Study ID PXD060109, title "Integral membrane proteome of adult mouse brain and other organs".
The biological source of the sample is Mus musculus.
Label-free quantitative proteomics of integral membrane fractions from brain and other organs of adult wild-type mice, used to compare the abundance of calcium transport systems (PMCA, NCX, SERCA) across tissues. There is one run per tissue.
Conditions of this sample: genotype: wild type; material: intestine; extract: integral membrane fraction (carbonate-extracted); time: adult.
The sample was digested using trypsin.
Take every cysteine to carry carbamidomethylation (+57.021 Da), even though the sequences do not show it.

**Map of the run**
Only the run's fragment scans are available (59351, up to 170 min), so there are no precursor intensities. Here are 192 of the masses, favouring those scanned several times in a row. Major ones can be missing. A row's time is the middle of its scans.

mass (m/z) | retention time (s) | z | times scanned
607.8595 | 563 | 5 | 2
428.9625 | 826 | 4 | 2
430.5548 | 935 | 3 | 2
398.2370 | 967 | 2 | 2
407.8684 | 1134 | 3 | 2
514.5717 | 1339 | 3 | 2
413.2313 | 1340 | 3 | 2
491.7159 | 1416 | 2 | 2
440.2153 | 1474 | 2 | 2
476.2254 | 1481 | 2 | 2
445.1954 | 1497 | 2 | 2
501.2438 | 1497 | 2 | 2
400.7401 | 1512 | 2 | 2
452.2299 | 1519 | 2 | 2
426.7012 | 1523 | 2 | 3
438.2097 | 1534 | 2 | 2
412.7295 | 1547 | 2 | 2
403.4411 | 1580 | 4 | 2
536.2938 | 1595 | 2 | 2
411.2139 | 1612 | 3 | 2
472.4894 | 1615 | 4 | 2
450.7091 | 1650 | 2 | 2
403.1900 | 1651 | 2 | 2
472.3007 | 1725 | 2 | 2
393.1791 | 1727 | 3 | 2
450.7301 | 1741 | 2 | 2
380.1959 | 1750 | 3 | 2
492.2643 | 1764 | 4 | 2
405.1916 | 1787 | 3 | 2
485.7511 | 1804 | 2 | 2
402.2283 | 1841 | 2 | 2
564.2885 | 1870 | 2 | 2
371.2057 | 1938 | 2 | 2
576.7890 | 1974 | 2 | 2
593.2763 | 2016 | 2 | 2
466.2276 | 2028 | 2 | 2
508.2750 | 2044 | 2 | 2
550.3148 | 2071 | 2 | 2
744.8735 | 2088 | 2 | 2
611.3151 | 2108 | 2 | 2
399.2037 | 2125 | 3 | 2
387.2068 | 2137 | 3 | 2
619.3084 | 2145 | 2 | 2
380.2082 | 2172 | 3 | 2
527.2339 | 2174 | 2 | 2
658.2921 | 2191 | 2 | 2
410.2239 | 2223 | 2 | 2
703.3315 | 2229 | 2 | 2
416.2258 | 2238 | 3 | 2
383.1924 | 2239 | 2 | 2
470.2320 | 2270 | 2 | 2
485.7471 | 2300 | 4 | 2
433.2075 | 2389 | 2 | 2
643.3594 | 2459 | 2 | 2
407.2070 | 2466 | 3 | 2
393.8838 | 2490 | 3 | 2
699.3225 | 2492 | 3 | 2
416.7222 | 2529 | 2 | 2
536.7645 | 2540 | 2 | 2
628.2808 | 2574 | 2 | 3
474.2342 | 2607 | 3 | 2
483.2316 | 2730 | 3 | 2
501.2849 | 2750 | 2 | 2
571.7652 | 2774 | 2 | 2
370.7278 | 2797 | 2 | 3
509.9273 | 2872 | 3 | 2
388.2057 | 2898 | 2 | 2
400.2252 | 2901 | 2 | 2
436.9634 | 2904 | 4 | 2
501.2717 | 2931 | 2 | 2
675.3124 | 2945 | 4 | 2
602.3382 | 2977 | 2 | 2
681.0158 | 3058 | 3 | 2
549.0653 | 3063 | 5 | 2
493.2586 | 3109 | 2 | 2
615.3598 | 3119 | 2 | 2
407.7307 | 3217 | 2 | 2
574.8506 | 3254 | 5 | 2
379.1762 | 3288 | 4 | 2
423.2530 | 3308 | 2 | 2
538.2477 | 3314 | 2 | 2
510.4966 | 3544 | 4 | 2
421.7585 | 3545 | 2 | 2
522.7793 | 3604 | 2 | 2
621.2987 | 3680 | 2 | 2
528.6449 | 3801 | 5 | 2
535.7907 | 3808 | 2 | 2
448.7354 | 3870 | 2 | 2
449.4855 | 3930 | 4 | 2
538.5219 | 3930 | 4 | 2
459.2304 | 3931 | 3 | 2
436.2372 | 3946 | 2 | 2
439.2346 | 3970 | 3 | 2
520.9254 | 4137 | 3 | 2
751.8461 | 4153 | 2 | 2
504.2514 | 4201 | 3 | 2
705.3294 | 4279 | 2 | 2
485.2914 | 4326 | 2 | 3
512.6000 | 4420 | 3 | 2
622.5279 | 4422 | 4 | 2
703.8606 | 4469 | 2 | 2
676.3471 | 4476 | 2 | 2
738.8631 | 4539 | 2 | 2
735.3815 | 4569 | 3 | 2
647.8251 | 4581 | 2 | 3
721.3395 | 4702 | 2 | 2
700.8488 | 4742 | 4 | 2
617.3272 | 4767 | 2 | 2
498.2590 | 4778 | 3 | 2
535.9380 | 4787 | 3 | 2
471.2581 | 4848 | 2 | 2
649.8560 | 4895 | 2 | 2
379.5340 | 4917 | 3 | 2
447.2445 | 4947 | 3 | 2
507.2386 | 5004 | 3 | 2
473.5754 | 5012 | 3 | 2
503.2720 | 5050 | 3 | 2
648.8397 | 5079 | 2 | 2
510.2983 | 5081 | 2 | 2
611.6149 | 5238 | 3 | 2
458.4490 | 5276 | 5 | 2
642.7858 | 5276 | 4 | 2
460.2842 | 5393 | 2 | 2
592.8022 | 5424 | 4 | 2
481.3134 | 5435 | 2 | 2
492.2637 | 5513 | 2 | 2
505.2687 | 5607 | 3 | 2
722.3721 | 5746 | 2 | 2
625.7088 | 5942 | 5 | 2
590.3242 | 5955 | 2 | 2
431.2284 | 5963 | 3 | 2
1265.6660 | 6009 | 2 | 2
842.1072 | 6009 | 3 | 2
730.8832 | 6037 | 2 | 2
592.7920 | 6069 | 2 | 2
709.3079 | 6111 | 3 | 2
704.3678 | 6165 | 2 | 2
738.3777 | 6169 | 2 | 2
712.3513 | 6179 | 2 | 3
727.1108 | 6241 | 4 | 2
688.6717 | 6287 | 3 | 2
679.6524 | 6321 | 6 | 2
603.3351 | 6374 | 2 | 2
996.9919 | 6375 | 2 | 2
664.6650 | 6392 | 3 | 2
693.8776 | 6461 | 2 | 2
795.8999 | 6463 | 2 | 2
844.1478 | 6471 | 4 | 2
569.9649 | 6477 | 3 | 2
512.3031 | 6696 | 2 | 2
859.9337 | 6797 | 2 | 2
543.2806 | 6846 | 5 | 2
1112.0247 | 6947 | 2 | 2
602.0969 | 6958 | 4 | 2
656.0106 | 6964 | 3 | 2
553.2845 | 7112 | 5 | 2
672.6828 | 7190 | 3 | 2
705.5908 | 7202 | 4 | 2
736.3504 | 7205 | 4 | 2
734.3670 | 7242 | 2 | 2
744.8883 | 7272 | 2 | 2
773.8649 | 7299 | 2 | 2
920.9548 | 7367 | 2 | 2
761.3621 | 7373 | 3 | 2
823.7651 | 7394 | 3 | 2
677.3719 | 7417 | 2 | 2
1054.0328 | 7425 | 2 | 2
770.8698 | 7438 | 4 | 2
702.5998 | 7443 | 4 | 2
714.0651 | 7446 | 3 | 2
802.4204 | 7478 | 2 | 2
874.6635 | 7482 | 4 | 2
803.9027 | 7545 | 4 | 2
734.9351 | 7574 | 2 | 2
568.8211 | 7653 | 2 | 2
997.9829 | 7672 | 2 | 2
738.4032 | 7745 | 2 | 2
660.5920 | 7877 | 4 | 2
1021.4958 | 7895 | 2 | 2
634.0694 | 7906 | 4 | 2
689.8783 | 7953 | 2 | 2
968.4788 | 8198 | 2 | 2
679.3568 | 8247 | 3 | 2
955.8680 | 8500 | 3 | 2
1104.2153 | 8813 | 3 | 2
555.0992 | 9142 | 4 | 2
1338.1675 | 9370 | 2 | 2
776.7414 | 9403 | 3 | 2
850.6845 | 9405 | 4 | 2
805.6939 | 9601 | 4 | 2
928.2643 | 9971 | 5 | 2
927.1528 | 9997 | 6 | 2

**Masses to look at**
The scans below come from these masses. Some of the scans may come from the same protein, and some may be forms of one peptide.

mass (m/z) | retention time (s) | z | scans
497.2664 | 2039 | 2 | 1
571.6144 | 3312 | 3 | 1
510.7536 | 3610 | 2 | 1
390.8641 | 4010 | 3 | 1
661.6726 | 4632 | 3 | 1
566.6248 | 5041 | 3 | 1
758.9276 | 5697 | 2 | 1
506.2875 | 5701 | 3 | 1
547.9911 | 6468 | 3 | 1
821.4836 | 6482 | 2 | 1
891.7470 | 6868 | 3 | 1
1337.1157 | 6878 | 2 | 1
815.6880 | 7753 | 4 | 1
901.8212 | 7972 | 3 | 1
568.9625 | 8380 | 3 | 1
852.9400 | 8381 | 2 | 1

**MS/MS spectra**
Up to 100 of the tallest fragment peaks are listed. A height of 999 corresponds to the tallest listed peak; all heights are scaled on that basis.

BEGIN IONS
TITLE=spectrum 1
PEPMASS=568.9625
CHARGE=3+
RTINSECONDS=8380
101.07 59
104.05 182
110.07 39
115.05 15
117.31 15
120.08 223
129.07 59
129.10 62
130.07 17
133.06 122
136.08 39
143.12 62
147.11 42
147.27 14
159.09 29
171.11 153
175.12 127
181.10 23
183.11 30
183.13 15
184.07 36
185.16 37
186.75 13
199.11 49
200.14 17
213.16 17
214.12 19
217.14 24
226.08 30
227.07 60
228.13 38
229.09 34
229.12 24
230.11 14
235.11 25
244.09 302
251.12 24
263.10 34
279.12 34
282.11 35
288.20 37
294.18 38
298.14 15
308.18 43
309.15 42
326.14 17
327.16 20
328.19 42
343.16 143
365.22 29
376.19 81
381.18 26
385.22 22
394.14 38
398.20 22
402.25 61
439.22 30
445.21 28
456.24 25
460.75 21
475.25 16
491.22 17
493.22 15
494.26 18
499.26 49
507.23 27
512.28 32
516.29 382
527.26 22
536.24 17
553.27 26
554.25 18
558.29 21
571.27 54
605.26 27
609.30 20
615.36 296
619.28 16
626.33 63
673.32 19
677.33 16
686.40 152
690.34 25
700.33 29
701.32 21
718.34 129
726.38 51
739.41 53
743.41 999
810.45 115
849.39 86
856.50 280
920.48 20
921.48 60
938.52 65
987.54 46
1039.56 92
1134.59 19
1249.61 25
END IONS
Identified fragments: y1 +R 175.12, y2 +I 288.20, y3 +N 402.25, y4 +N 516.29, y5 +V 615.36, y5^2 308.18, y6 +A 686.40, y7 +G 743.41, y8 +L 856.50, y9 +M 987.54, b2 +DQ 244.09, b3 +V 343.16, b4 +L 456.24, b5 +D 571.27, b6 +F 718.34, b7 +M 849.39, y3-NH3 385.22, y4-NH3 499.26, y7-NH3 726.38, b2-H2O 226.08, b2-NH3 227.07, b4-NH3 439.22, b5-H2O 553.27, b6-H2O 700.33, b6-NH3 701.32, a6 690.34, internal GA 129.07, internal LG-CO 143.12, internal LG 171.11, internal VL-CO 185.16, internal QV-CO 200.14, internal VL 213.16, internal VN 214.12, internal QV 228.13, internal NN 229.09, internal LD 229.12, internal DF-CO 235.11, internal FM-CO 251.12, internal DF 263.10, internal FM 279.12, internal VLD 328.19, internal LDF 376.19, internal DFM 394.14, internal VLDF 475.25, immonium Q 101.07, immonium M 104.05, immonium F 120.08
Candidate sequences: {"DQVLDFMLGAVNNIR": "99%"}
Protein: Polypeptide N-acetylgalactosaminyltransferase 6 (Galnt6, Q8C7U7)

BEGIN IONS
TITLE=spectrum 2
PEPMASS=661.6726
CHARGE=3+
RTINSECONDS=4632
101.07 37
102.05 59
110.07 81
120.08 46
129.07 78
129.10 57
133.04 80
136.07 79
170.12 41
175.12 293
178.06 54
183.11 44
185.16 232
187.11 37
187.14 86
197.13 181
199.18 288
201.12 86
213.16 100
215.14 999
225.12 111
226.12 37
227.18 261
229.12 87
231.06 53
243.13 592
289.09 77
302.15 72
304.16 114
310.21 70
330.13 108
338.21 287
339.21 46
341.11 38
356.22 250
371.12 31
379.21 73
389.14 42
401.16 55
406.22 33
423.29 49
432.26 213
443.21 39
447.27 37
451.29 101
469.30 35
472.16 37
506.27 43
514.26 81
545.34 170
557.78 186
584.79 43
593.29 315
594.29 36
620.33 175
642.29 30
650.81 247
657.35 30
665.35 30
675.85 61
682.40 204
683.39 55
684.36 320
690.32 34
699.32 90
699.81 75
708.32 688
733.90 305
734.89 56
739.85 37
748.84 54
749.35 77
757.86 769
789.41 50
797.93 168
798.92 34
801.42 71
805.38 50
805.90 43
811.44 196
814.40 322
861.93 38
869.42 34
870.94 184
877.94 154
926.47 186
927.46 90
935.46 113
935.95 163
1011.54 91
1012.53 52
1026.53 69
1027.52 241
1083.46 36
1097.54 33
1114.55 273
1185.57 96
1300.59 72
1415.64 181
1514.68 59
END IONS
Identified fragments: y1 +R 175.12, y2 +E 304.16, y3 +K 432.26, y4 +L 545.34, y5 +H 682.40, y6 +E 811.44, y6^2 406.22, y7 +D 926.47, y8 +T 1027.52, y8^2 514.26, y9 +S 1114.55, y9^2 557.78, y10^2 +A 593.29, y11^2 +D 650.81, y12 +D 1415.64, y12^2 708.32, y13^2 +V 757.86, y14^2 +L 814.40, y15^2 +I 870.94, b2 +EI 243.13, b3 +I 356.22, b4 +L 469.30, b6 +VD 683.39, y10-NH3^2 584.79, y11-NH3^2 642.29, y12-H2O^2 699.32, y12-NH3^2 699.81, y13-H2O^2 748.84, y13-NH3^2 749.35, y14-H2O^2 805.38, y15-H2O^2 861.93, b2-H2O 225.12, b3-H2O 338.21, b4-H2O 451.29, a1 102.05, a2 215.14, internal LV-CO 185.16, internal II-CO 199.18, internal LV 213.16, internal II 227.18, internal DD 231.06, internal VDD 330.13, internal LVDD 443.21, immonium H 110.07
Candidate sequences: {"EIILVDDASTDEHLKER": "99%"}
Protein: Polypeptide N-acetylgalactosaminyltransferase 6 (Galnt6, Q8C7U7)

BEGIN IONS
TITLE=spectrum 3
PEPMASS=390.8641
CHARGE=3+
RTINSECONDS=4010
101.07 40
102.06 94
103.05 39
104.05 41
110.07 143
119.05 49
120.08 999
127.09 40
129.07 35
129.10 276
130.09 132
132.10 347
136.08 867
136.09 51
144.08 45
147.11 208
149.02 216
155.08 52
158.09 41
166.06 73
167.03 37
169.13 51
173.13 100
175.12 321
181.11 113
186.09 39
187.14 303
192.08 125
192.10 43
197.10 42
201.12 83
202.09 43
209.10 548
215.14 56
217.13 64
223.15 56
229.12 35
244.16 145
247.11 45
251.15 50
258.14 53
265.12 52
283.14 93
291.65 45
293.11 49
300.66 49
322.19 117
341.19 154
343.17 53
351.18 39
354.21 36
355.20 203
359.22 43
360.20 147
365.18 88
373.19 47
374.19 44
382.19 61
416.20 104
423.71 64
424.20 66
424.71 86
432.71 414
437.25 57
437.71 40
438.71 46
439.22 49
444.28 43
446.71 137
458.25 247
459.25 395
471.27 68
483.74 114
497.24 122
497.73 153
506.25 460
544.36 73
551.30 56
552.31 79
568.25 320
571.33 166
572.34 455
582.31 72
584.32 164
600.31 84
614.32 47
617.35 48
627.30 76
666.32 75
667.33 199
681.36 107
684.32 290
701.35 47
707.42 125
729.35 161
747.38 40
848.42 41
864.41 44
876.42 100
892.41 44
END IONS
Identified fragments: y1 +I 132.10, b3 +GRE 343.17, b4 +K 471.27, b5 +E 600.31, b5^2 300.66, b6 +E 729.35, b6^2 365.18, b7 +Y 892.41, b7^2 446.71, b2-NH3 197.10, b5-H2O 582.31, b5-H2O^2 291.65, b7-H2O^2 437.71, a6 701.35, a7 864.41, immonium E 102.06, immonium F 120.08, immonium Y 136.08
Candidate sequences: {"GREKEEYFI": "99%"}
Protein: Small cell adhesion glycoprotein (Smagp, Q99KC7)

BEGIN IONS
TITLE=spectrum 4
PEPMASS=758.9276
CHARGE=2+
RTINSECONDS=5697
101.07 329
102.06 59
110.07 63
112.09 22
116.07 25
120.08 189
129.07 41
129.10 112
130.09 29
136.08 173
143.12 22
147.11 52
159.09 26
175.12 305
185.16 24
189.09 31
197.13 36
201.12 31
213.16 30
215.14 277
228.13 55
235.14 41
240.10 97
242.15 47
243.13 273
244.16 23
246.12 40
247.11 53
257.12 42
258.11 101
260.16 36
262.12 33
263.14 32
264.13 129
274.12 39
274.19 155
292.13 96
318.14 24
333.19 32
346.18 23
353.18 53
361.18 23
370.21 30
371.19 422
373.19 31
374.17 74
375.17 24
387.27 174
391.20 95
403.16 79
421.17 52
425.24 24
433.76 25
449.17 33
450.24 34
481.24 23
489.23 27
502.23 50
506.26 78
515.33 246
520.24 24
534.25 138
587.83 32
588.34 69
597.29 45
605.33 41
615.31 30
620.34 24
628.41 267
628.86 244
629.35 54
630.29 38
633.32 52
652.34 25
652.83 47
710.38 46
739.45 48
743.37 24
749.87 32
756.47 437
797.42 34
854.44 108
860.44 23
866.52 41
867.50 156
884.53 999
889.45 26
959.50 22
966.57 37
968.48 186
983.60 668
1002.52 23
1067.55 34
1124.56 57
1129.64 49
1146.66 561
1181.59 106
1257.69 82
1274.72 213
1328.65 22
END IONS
Identified fragments: y1 +R 175.12, y2 +V 274.19, y3 +I 387.27, y4 +Q 515.33, y5 +L 628.41, y6 +Q 756.47, y7 +Q 884.53, y8 +V 983.60, y9 +Y 1146.66, y10 +Q 1274.72, b2 +LE 243.13, b3 +Q 371.19, b4 +Y 534.25, b5 +V 633.32, b7 +QQ 889.45, b8 +L 1002.52, y6-NH3 739.45, y7-NH3 867.50, y8-NH3 966.57, y9-NH3 1129.64, y10-NH3 1257.69, y10-NH3^2 629.35, b3-H2O 353.18, b5-H2O 615.31, b6-H2O 743.37, a2 215.14, a4 506.26, a5 605.33, internal IV-CO 185.16, internal IV 213.16, internal VQ 228.13, internal YV-CO 235.14, internal EQ-H2O 240.10, internal QL 242.15, internal QQ 257.12, internal EQ 258.11, internal YV 263.14, internal QY-CO 264.13, internal QY 292.13, internal QQL 370.21, internal QYV 391.20, internal EQY-H2O 403.16, internal EQY 421.17, internal EQYV 520.24, immonium Q 101.07, immonium E 102.06, immonium R-NH3 112.09, immonium Y 136.08
Candidate sequences: {"LEQYVQQLQIVR": "99%"}
Protein: Polypeptide N-acetylgalactosaminyltransferase 6 (Galnt6, Q8C7U7)

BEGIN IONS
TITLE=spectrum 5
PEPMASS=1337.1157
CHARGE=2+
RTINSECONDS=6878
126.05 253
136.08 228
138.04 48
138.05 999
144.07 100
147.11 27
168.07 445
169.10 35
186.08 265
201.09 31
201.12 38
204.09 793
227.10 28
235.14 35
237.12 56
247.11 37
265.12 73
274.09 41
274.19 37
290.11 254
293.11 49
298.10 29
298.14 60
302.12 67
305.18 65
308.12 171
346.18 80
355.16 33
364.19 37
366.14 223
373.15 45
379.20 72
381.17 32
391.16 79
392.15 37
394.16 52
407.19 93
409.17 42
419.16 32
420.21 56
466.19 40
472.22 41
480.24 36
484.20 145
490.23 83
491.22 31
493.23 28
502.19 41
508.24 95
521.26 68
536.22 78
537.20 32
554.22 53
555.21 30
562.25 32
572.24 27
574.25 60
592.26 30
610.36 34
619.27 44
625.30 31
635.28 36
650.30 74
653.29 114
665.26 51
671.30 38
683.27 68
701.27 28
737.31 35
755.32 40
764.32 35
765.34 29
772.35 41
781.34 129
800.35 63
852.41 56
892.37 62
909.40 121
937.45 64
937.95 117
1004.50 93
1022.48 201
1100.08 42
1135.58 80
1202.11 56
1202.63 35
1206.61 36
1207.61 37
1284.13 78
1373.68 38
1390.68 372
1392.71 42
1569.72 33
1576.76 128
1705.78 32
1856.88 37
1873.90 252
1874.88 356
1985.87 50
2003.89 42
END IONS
Identified fragments: y1 +K 147.11, y3 +SA 305.18, y4 +D 420.21, y5 +T 521.26, y6 +E 650.30, y7 +M 781.34, y8 +Q 909.40, y9 +L 1022.48, y10 +I 1135.58, y11 +A 1206.61, y13 +PS 1390.68, y15 +GE 1576.76, y16 +E 1705.78, y18 +PA 1873.90, y18^2 937.45, b3 +GSY 308.12, b4 +V 407.19, b5 +T 508.24, b6 +Y 671.30, b7 +E 800.35, y2-NH3 201.12, y7-NH3 764.32, y8-NH3 892.37, y13-NH3 1373.68, y18-NH3 1856.88, y19-NH3 1985.87, b3-H2O 290.11, b5-H2O 490.23, b6-H2O 653.29, b18-H2O 1874.88, a4 379.20, a5 480.24, a7 772.35, internal EPA 298.14, internal YVT-H2O 346.18, internal PAEG 355.16, internal YVT 364.19, internal TYE 394.16, internal PAEGE 484.20, internal VTYE 493.23, immonium Y 136.08, y18^2 iso1 937.95, y11 iso1 1207.61
Candidate sequences: {"GSYVTYEPAEGEPSAILQMETDSAK": "99%"}
Protein: Small cell adhesion glycoprotein (Smagp, Q99KC7)

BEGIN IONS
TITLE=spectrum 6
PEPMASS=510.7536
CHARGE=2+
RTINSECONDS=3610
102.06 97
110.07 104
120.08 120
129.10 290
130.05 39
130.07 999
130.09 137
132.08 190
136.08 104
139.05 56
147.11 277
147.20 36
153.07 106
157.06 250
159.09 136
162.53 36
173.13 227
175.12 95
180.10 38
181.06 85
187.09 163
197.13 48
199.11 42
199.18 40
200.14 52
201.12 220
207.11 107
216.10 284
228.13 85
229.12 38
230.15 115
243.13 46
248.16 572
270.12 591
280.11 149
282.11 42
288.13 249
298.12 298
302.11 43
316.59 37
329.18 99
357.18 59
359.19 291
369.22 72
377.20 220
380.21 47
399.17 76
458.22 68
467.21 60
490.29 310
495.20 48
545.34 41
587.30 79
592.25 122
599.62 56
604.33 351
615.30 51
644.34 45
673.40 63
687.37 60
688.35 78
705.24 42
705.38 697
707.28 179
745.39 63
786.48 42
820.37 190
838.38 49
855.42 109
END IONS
Identified fragments: y1 +K 147.11, y2 +T 248.16, y3 +E 377.20, y4 +L 490.29, y5 +N 604.33, y6 +T 705.38, y1-H2O 129.10, y1-NH3 130.09, y2-H2O 230.15, y3-H2O 359.19, y5-NH3 587.30, y6-H2O 687.37, y6-NH3 688.35, b2-H2O 298.12, b3-H2O 399.17, a1 102.06, a2 288.13, internal TNL 329.18, internal NLE 357.18, internal TNLE 458.22, immonium W 159.09
Candidate sequences: {"EWTNLETK": "99%"}
Protein: Polypeptide N-acetylgalactosaminyltransferase 6 (Galnt6, Q8C7U7)

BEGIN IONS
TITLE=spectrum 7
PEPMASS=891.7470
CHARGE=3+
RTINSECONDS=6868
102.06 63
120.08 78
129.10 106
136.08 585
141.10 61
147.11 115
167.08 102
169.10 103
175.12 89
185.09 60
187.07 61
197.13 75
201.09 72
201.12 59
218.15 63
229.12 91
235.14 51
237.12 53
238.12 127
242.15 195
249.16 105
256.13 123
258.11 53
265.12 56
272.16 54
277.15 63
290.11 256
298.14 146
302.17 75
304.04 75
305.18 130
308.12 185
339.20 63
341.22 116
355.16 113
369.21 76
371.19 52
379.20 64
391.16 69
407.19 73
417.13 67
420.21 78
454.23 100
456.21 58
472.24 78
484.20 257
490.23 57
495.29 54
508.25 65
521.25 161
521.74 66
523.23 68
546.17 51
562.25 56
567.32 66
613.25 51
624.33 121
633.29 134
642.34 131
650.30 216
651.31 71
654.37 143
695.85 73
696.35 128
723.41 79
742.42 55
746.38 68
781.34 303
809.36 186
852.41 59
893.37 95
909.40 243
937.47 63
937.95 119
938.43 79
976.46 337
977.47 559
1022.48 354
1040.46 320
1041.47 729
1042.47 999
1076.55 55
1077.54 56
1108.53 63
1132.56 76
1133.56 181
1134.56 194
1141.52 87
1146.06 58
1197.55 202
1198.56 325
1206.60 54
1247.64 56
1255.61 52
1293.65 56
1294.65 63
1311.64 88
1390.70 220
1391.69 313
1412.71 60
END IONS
The same neutral mass as scan 5, in a different charge state and at about the same time. Shared peaks include that scan's y4, y5, y6, y7, y8, y9, y11 and y13.
Identified fragments: y1 +K 147.11, y2 +A 218.15, y3 +S 305.18, y4 +D 420.21, y5 +T 521.25, y6 +E 650.30, y7 +M 781.34, y8 +Q 909.40, y9 +L 1022.48, y11 +AI 1206.60, y12 +S 1293.65, y13 +P 1390.70, y13^2 695.85, b3 +GSY 308.12, b4 +V 407.19, b5 +T 508.25, y1-H2O 129.10, y2-NH3 201.12, b3-H2O 290.11, b5-H2O 490.23, a4 379.20, internal PSA-H2O 238.12, internal PSA 256.13, internal AEG 258.11, internal SAI 272.16, internal EPA 298.14, internal PAEG 355.16, internal PSAI 369.21, internal PAEGE 484.20, immonium E 102.06, immonium Y 136.08, y12 iso1 1294.65, y13 iso1 1391.69
Candidate sequences: {"GSYVTYEPAEGEPSAILQMETDSAK": "99%"}
Protein: Small cell adhesion glycoprotein (Smagp, Q99KC7)
Probable second peptide in the scan: AAVETLGVPCFLGGM(ox)SR/2 at m/z 890.94, with y1 175.12, b3 242.15, b4 371.19, b5 472.24, y5 523.23, b7 642.34, y9 1040.46

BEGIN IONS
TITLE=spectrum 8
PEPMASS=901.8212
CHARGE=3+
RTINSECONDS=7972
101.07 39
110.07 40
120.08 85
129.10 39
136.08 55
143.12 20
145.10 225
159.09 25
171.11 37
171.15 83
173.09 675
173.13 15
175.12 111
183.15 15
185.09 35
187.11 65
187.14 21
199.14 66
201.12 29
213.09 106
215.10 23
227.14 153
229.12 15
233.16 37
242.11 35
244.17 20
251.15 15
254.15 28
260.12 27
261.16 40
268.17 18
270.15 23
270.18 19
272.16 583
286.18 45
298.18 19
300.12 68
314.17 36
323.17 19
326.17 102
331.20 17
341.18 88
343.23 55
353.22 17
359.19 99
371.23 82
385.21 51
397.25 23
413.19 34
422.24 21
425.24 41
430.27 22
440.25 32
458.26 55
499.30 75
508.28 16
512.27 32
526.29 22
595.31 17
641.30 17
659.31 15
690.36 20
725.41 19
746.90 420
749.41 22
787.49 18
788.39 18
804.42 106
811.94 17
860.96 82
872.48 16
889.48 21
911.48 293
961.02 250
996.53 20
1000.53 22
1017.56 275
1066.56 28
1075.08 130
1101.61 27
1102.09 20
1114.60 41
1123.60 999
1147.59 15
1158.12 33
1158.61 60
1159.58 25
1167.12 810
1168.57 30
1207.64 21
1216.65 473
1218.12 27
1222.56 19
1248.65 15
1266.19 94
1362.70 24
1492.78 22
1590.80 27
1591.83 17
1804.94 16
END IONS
Identified fragments: y1 +R 175.12, y4 +PVQ 499.30, y8 1017.56, y11^2 +NTF 690.36, y12^2 +L 746.90, y13^2 +D 804.42, y14^2 +I 860.96, y15^2 +T 911.48, y16^2 +V 961.02, y18^2 +DI 1075.08, y19^2 +P 1123.60, y20^2 +S 1167.12, y21^2 +V 1216.65, y22^2 +V 1266.19, b2 +TA 173.09, b3 +V 272.16, b4 +V 371.23, b5 +S 458.26, y6-NH3 725.41, y7-NH3 872.48, y8-NH3 1000.53, y9-NH3 1147.59, y10-NH3 1248.65, y11-NH3 1362.70, y13-NH3 1590.80, y15-NH3 1804.94, y18-NH3^2 1066.56, y19-H2O^2 1114.60, y20-H2O^2 1158.12, y20-NH3^2 1158.61, y21-H2O^2 1207.64, b3-H2O 254.15, b4-H2O 353.22, b5-H2O 440.25, a2 145.10, a3 244.17, a4 343.23, a5 430.27, internal AV-CO 143.12, internal AV 171.11, internal VV-CO 171.15, internal VT-CO 173.13, internal SP 185.09, internal VS 187.11, internal VV 199.14, internal VT 201.12, internal PD 213.09, internal DI 229.12, internal VVS-H2O 268.17, internal AVV 270.18, internal VVS 286.18, internal SPD 300.12, internal PDI 326.17, internal PDIV 425.24, internal PDIVT 526.29, immonium Q 101.07, immonium F 120.08
Candidate sequences: {"TAVVSPDIVTIDLNTFQFSRPVQR": "99%"}
Protein: Polypeptide N-acetylgalactosaminyltransferase 6 (Galnt6, Q8C7U7)

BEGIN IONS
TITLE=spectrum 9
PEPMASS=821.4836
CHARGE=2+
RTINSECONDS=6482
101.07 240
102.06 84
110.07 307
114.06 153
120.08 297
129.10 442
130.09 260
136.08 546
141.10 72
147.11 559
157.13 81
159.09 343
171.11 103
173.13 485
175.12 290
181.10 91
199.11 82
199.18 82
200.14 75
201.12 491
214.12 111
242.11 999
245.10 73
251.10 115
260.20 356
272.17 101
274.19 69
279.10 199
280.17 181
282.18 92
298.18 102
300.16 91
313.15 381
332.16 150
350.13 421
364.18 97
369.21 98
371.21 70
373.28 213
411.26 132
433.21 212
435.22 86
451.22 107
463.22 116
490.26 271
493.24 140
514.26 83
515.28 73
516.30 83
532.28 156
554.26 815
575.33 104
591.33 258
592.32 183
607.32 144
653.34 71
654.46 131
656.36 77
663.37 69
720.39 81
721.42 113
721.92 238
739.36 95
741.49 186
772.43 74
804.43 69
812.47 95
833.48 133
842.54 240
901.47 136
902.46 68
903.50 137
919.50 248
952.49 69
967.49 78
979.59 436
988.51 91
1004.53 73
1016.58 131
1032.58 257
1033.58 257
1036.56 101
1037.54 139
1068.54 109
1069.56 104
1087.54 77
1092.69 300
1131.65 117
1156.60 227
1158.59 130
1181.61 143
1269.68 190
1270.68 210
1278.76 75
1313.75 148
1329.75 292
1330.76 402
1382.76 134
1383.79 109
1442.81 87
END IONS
Identified fragments: y1 +K 147.11, y2 +L 260.20, y3 +L 373.28, y6 +PAI 654.46, y7 +S 741.49, y8 +T 842.54, y9 +H 979.59, y10 +L 1092.69, y12 +SV 1278.76, y13^2 +Y 721.42, b2 +TV 201.12, b3 +Y 364.18, b4 +S 451.22, b6 +VL 663.37, b8 +HT 901.47, b9 +S 988.51, b11 +PA 1156.60, b12 +I 1269.68, b13 +L 1382.76, y1-H2O 129.10, y1-NH3 130.09, b4-H2O 433.21, b5-H2O 532.28, a2 173.13, parent-H2O^2 812.47, internal PAI 282.18, internal SPAI 369.21, immonium H 110.07, immonium Y 136.08, b12 iso1 1270.68
Candidate sequences: {"TVYSVLHTSPAILLK": "99%"}
Protein: Polypeptide N-acetylgalactosaminyltransferase 6 (Galnt6, Q8C7U7)
Probable second peptide in the scan: YDALITSNLVPM(ox)YK/2 at m/z 822.42, with b2 279.10, b3 350.13, b4 463.22, y4 554.26, y5 653.34, y8 967.49, y9 1068.54

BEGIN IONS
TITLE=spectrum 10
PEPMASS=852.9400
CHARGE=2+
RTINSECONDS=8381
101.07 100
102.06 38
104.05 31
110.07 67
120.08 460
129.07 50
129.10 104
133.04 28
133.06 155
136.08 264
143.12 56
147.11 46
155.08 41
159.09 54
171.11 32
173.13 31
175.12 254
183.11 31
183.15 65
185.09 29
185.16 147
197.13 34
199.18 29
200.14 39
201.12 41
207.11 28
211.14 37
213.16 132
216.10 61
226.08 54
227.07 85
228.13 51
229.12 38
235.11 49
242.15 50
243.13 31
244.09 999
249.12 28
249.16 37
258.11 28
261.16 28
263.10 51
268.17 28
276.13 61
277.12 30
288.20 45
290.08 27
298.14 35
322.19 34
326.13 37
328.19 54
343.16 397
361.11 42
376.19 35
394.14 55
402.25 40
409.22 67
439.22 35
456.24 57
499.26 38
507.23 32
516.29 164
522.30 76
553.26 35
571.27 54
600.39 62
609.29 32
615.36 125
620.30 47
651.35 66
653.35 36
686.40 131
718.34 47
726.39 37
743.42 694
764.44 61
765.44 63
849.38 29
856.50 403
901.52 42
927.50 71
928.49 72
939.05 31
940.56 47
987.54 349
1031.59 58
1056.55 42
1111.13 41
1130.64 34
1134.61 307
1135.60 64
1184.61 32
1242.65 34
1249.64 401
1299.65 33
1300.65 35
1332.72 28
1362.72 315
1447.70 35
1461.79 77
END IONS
The same neutral mass as scan 1, in a different charge state and at about the same time. Shared peaks include scan 1's y2, y3, y4, y5, y6, y7, y8 and y9.
Identified fragments: y1 +R 175.12, y2 +I 288.20, y3 +N 402.25, y4 +N 516.29, y5 +V 615.36, y6 +A 686.40, y7 +G 743.42, y8 +L 856.50, y9 +M 987.54, y10 +F 1134.61, y11 +D 1249.64, y12 +L 1362.72, y13 +V 1461.79, b2 +DQ 244.09, b3 +V 343.16, b4 +L 456.24, b5 +D 571.27, b6 +F 718.34, b7 +M 849.38, y4-NH3 499.26, y7-NH3 726.39, b2-H2O 226.08, b2-NH3 227.07, b3-NH3 326.13, b4-NH3 439.22, b5-H2O 553.26, a2 216.10, internal GA 129.07, internal LG-CO 143.12, internal LG 171.11, internal QV-CO 200.14, internal LD-CO 201.12, internal QV 228.13, internal LD 229.12, internal DF-CO 235.11, internal LGA 242.15, internal DF 263.10, internal VLD 328.19, internal LDF 376.19, internal DFM 394.14, internal LDFM 507.23, immonium Q 101.07, immonium M 104.05, immonium F 120.08
Candidate sequences: {"DQVLDFMLGAVNNIR": "99%"}
Protein: Polypeptide N-acetylgalactosaminyltransferase 6 (Galnt6, Q8C7U7)
Probable second peptide in the scan: VLLDTGIGPLQFDQQYLELSFR/3 at m/z 851.45, with b2 213.16, y2 322.19, y3 409.22, y4 522.30, y5 651.35, y6 764.44

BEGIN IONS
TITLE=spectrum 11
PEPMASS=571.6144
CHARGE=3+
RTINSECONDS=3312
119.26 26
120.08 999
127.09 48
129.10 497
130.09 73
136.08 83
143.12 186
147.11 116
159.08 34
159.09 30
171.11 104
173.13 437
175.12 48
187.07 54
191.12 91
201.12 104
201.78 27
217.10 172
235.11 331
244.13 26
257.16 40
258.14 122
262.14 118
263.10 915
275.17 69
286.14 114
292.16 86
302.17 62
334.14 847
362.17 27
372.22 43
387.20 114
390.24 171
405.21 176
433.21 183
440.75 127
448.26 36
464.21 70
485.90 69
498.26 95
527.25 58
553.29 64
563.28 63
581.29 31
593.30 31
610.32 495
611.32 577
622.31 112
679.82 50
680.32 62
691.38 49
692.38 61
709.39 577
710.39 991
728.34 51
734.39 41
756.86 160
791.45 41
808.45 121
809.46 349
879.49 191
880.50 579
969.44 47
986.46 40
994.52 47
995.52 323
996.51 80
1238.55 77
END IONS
Identified fragments: y1 +K 147.11, y2 +Q 275.17, y8 986.46, y10^2 +TR 622.31, y11^2 +D 679.82, y12^2 +P 728.34, y12^3 485.90, y13^2 +G 756.86, b2 +SL 201.12, b3 +G 258.14, y1-H2O 129.10, y1-NH3 130.09, y2-H2O 257.16, y8-NH3 969.44, a2 173.13
Candidate sequences: {"SLGPDTRPPECVD(me)QK": "20%", "SLGPDTRPPE(me)CVDQK": "15%"}
These differ only in where the modification sits.
Protein: Polypeptide N-acetylgalactosaminyltransferase 6 (Galnt6, Q8C7U7), if the peptide is right

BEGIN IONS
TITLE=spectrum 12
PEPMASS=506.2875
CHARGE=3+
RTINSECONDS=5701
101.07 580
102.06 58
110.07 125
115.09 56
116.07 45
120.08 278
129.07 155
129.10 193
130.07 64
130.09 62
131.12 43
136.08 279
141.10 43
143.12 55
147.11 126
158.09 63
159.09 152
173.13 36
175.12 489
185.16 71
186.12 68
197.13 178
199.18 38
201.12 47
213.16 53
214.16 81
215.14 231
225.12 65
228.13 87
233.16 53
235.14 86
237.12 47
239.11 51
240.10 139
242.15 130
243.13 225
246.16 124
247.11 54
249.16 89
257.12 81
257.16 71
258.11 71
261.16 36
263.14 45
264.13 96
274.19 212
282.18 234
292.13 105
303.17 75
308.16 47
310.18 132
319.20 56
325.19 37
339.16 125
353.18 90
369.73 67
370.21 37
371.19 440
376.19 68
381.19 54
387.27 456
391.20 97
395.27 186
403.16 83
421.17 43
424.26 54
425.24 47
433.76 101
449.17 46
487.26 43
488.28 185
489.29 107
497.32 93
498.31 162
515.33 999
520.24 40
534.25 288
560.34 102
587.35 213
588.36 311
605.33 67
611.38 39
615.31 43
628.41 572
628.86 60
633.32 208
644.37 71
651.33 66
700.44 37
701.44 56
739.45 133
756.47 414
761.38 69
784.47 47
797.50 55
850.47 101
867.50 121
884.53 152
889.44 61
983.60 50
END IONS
Same neutral mass as scan 4, at another charge and at about the same time. The peaks in common include that scan's y1, y2, y3, y4, y5, y6, y7 and y8.
Identified fragments: y1 +R 175.12, y2 +V 274.19, y3 +I 387.27, y4 +Q 515.33, y5 +L 628.41, y6 +Q 756.47, y7 +Q 884.53, y8 +V 983.60, b2 +LE 243.13, b3 +Q 371.19, b4 +Y 534.25, b5 +V 633.32, b6 +Q 761.38, b7 +Q 889.44, y1-NH3 158.09, y2-NH3 257.16, y4-NH3 498.31, y5-NH3 611.38, y6-NH3 739.45, y7-NH3 867.50, b2-H2O 225.12, b3-H2O 353.18, b5-H2O 615.31, a2 215.14, a5 605.33, internal IV-CO 185.16, internal IV 213.16, internal QL-CO 214.16, internal VQ 228.13, internal YV-CO 235.14, internal EQ-H2O 240.10, internal QL 242.15, internal QQ 257.12, internal EQ 258.11, internal YV 263.14, internal QY-CO 264.13, internal QY 292.13, internal QQL 370.21, internal QYV 391.20, internal EQY-H2O 403.16, internal EQY 421.17, internal EQYV 520.24, immonium Q 101.07, immonium E 102.06, immonium Y 136.08
Candidate sequences: {"LEQYVQQLQIVR": "99%"}
Protein: Polypeptide N-acetylgalactosaminyltransferase 6 (Galnt6, Q8C7U7)

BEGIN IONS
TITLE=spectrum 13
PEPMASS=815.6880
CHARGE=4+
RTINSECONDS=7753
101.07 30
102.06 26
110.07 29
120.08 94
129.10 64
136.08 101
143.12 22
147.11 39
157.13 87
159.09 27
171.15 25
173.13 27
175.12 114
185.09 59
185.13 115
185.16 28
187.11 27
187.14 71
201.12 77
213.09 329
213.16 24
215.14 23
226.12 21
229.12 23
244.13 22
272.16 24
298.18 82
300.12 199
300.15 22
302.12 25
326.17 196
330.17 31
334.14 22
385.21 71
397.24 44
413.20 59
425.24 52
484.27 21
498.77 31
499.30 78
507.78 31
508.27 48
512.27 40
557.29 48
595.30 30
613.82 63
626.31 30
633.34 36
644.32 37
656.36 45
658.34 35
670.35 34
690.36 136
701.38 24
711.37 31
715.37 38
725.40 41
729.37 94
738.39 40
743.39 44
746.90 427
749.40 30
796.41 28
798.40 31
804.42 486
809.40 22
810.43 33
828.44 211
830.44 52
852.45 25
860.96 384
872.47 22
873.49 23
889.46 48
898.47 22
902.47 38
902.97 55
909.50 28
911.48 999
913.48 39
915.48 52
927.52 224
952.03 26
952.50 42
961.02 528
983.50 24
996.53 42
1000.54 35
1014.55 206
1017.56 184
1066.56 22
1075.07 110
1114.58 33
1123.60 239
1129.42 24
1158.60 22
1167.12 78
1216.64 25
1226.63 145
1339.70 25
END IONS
Relative to scan 8, the neutral mass is about 556.28 Da heavier. Shared peaks include that scan's y13^2, y14^2, y15^2, y16^2, y18^2, y19^2, y20^2 and y21^2. Moved by the same mass: that scan's b2 to 729.37 (b7 here), b3 to 828.44 (b8 here), b4 to 927.52 (b9 here), b5 to 1014.55 (b10 here).
Identified fragments: y1 +R 175.12, y4 +PVQ 499.30, y8 1017.56, y10^2 +TF 633.34, y11^2 +N 690.36, y12^2 +L 746.90, y13^2 +D 804.42, y14^2 +I 860.96, y15^2 +T 911.48, y16^2 +V 961.02, y18^2 +DI 1075.07, y19^2 +P 1123.60, y19^3 749.40, y20^2 +S 1167.12, y21^2 +V 1216.64, b2 +IA 185.13, b5 +EDK 557.29, b6 +T 658.34, b7 +A 729.37, b8 +V 828.44, b9 +V 927.52, b10 +S 1014.55, b10^2 507.78, b12 +PD 1226.63, b12^2 613.82, b13 +I 1339.70, b13^2 670.35, y6-NH3 725.40, y7-NH3 872.47, y8-NH3 1000.54, y12-NH3^2 738.39, y14-NH3^2 852.45, y15-H2O^2 902.47, y15-NH3^2 902.97, y16-NH3^2 952.50, y18-NH3^2 1066.56, y19-H2O^2 1114.58, y20-NH3^2 1158.60, b7-H2O 711.37, b8-H2O 810.43, b9-H2O 909.50, b10-H2O 996.53, b10-H2O^2 498.77, a2 157.13, a7 701.38, internal VT-CO 173.13, internal SP 185.09, internal IV-CO 185.16, internal VS 187.11, internal TI-CO 187.14, internal VT 201.12, internal PD 213.09, internal IV 213.16, internal TI 215.14, internal DI 229.12, internal DK 244.13, internal TAV 272.16, internal SPD 300.12, internal PDI 326.17, internal TID 330.17, internal SPDI 413.20, internal PDIV 425.24, immonium Q 101.07, immonium E 102.06, immonium F 120.08
Candidate sequences: {"IAEDKTAVVSPDIVTIDLNTFQFSRPVQR": "99%"}
Protein: Polypeptide N-acetylgalactosaminyltransferase 6 (Galnt6, Q8C7U7)

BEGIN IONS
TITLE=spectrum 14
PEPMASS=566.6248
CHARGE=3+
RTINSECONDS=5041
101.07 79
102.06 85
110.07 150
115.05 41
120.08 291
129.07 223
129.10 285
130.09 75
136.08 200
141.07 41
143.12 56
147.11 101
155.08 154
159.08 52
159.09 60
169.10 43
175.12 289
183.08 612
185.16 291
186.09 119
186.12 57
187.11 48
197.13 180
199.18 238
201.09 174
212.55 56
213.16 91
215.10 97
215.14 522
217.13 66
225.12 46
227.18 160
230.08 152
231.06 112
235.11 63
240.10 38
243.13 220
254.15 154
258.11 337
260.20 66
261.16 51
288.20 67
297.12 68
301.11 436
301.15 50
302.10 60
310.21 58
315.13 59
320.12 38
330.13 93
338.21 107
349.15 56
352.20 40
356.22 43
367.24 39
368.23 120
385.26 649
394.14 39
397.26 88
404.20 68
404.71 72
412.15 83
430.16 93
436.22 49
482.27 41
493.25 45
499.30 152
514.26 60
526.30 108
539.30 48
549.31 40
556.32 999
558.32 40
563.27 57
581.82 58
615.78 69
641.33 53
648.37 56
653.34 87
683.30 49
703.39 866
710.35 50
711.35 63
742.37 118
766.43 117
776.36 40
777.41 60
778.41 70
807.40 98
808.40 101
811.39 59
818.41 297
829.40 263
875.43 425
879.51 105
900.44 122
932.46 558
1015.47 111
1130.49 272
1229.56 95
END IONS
Compared with scan 2, this peptide measures about 285.14 Da lighter. The peaks in common include that scan's b2 and b3. Shifted by that mass: scan 2's y3 to 147.11 (y1 here), y4 to 260.20 (y2 here), y5 to 397.26 (y3 here), y6 to 526.30 (y4 here), y8 to 742.37 (y6 here).
Identified fragments: y1 +K 147.11, y2 +L 260.20, y3 +H 397.26, y4 +E 526.30, y6 +TD 742.37, y7 +S 829.40, y8 +A 900.44, y9 +D 1015.47, y10 +D 1130.49, y11 +V 1229.56, b2 +EI 243.13, b3 +I 356.22, y1-H2O 129.10, y1-NH3 130.09, y7-H2O 811.39, b2-H2O 225.12, b3-H2O 338.21, a1 102.06, a2 215.14, immonium H 110.07
Candidate sequences: {"EIILVDDASTDEHLK": "99%"}
Protein: Polypeptide N-acetylgalactosaminyltransferase 6 (Galnt6, Q8C7U7)

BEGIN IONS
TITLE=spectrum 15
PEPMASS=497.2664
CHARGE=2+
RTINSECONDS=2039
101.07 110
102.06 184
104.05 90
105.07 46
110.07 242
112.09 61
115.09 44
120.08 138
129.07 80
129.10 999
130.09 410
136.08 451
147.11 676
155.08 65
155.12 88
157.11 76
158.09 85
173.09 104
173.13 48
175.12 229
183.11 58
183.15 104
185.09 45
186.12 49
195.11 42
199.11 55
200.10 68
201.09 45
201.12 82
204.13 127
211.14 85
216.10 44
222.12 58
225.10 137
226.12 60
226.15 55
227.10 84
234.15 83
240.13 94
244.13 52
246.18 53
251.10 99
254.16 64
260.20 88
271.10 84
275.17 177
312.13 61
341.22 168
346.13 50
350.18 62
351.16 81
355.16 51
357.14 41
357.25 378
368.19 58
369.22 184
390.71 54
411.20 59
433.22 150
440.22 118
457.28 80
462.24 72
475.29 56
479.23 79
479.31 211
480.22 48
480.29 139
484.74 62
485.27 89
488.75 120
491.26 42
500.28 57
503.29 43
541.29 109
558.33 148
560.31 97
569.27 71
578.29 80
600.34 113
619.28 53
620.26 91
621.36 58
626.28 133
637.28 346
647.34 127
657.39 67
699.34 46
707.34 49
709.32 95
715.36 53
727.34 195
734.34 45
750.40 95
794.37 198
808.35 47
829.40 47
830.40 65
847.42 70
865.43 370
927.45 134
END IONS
Identified fragments: y1 +K 147.11, y2 +I 260.20, y3 +P 357.25, y5 +TY 621.36, y6 +E 750.40, y7 +D 865.43, y7^2 433.22, b2 +KD 244.13, b5 +ETY 637.28, b6 +P 734.34, b7 +I 847.42, y1-H2O 129.10, y1-NH3 130.09, b2-H2O 226.12, b2-NH3 227.10, b3-H2O 355.16, b5-NH3 620.26, b7-H2O 829.40, b7-NH3 830.40, parent-NH3^2 488.75, internal DET 346.13, immonium E 102.06, immonium Y 136.08
Candidate sequences: {"KDETYPIK": "99%"}
Protein: Polypeptide N-acetylgalactosaminyltransferase 6 (Galnt6, Q8C7U7) (or a close relative)

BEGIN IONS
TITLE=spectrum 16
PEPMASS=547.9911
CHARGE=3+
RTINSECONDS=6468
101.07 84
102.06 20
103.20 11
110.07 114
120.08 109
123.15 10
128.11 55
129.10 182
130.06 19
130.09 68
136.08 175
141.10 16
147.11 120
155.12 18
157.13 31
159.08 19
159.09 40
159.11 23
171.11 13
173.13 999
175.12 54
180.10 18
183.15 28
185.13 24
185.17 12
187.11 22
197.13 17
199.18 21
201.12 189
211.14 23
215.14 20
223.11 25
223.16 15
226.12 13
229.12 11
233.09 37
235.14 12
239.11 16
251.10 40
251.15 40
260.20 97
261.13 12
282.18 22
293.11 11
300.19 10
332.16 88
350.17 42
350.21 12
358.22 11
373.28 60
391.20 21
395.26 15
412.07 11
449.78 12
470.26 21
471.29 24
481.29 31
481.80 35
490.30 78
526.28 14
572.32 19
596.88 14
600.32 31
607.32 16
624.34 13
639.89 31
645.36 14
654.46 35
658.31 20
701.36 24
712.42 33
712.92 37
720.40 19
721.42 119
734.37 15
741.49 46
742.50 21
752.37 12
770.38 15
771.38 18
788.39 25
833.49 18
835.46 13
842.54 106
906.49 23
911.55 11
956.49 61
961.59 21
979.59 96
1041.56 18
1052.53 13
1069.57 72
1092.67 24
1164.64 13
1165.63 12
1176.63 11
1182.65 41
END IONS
The same neutral mass as scan 9, at another charge and at about the same time. Shared peaks include scan 9's y2, y3, y6, y7, y8, y9, y10 and y13^2.
Identified fragments: y1 +K 147.11, y2 +L 260.20, y3 +L 373.28, y6 +PAI 654.46, y7 +S 741.49, y8 +T 842.54, y9 +H 979.59, y9^2 490.30, y10 +L 1092.67, y12^2 +SV 639.89, y13^2 +Y 721.42, b2 +TV 201.12, y1-H2O 129.10, y1-NH3 130.09, y9-H2O 961.59, y9-H2O^2 481.29, y13-H2O^2 712.42, y13-NH3^2 712.92, b6-H2O 645.36, a2 173.13, internal AI-CO 157.13, internal SV-CO 159.11, internal AI 185.13, internal SV 187.11, internal YS-CO 223.11, internal LH-CO 223.16, internal YS-H2O 233.09, internal HT 239.11, internal YS 251.10, internal LH 251.15, internal PAI 282.18, internal SVL 300.19, internal VYS-H2O 332.16, internal VYS 350.17, internal PAIL 395.26, immonium H 110.07, immonium Y 136.08, y9-H2O^2 iso1 481.80
Candidate sequences: {"TVYSVLHTSPAILLK": "99%"}
Protein: Polypeptide N-acetylgalactosaminyltransferase 6 (Galnt6, Q8C7U7)

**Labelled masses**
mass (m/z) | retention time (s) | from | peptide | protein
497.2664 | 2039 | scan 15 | KDETYPIK | Galnt6 (or a close relative)
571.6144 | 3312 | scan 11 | SLGPDTRPPECVD(me)QK (only a guess) | Galnt6, if the peptide is right
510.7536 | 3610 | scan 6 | EWTNLETK | Galnt6
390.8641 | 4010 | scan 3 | GREKEEYFI | Smagp
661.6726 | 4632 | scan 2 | EIILVDDASTDEHLKER | Galnt6
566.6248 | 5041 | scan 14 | EIILVDDASTDEHLK | Galnt6
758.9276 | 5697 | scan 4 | LEQYVQQLQIVR | Galnt6
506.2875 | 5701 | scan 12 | LEQYVQQLQIVR | Galnt6
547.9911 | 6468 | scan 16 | TVYSVLHTSPAILLK | Galnt6
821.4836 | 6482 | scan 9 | TVYSVLHTSPAILLK | Galnt6
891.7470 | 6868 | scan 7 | GSYVTYEPAEGEPSAILQMETDSAK | Smagp
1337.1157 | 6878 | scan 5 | GSYVTYEPAEGEPSAILQMETDSAK | Smagp
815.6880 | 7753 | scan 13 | IAEDKTAVVSPDIVTIDLNTFQFSRPVQR | Galnt6
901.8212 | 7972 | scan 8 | TAVVSPDIVTIDLNTFQFSRPVQR | Galnt6
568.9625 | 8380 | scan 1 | DQVLDFMLGAVNNIR | Galnt6
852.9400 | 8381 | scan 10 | DQVLDFMLGAVNNIR | Galnt6

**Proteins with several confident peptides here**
- Scans 1, 2, 4, 6, 8, 9, 10, 12, 13, 14, 15 and 16: 9 peptides of Polypeptide N-acetylgalactosaminyltransferase 6 (Galnt6, Q8C7U7). These scans cover residues 51-65, 124-131, 196-239, 286-314 and 343-350 of its 622 residues. 1 of the peptides could also come from a close relative. Scan 11 may belong here too.
- Scans 3, 5 and 7: 2 peptides of Small cell adhesion glycoprotein (Smagp, Q99KC7). These scans cover residues 64-97 of its 97 residues.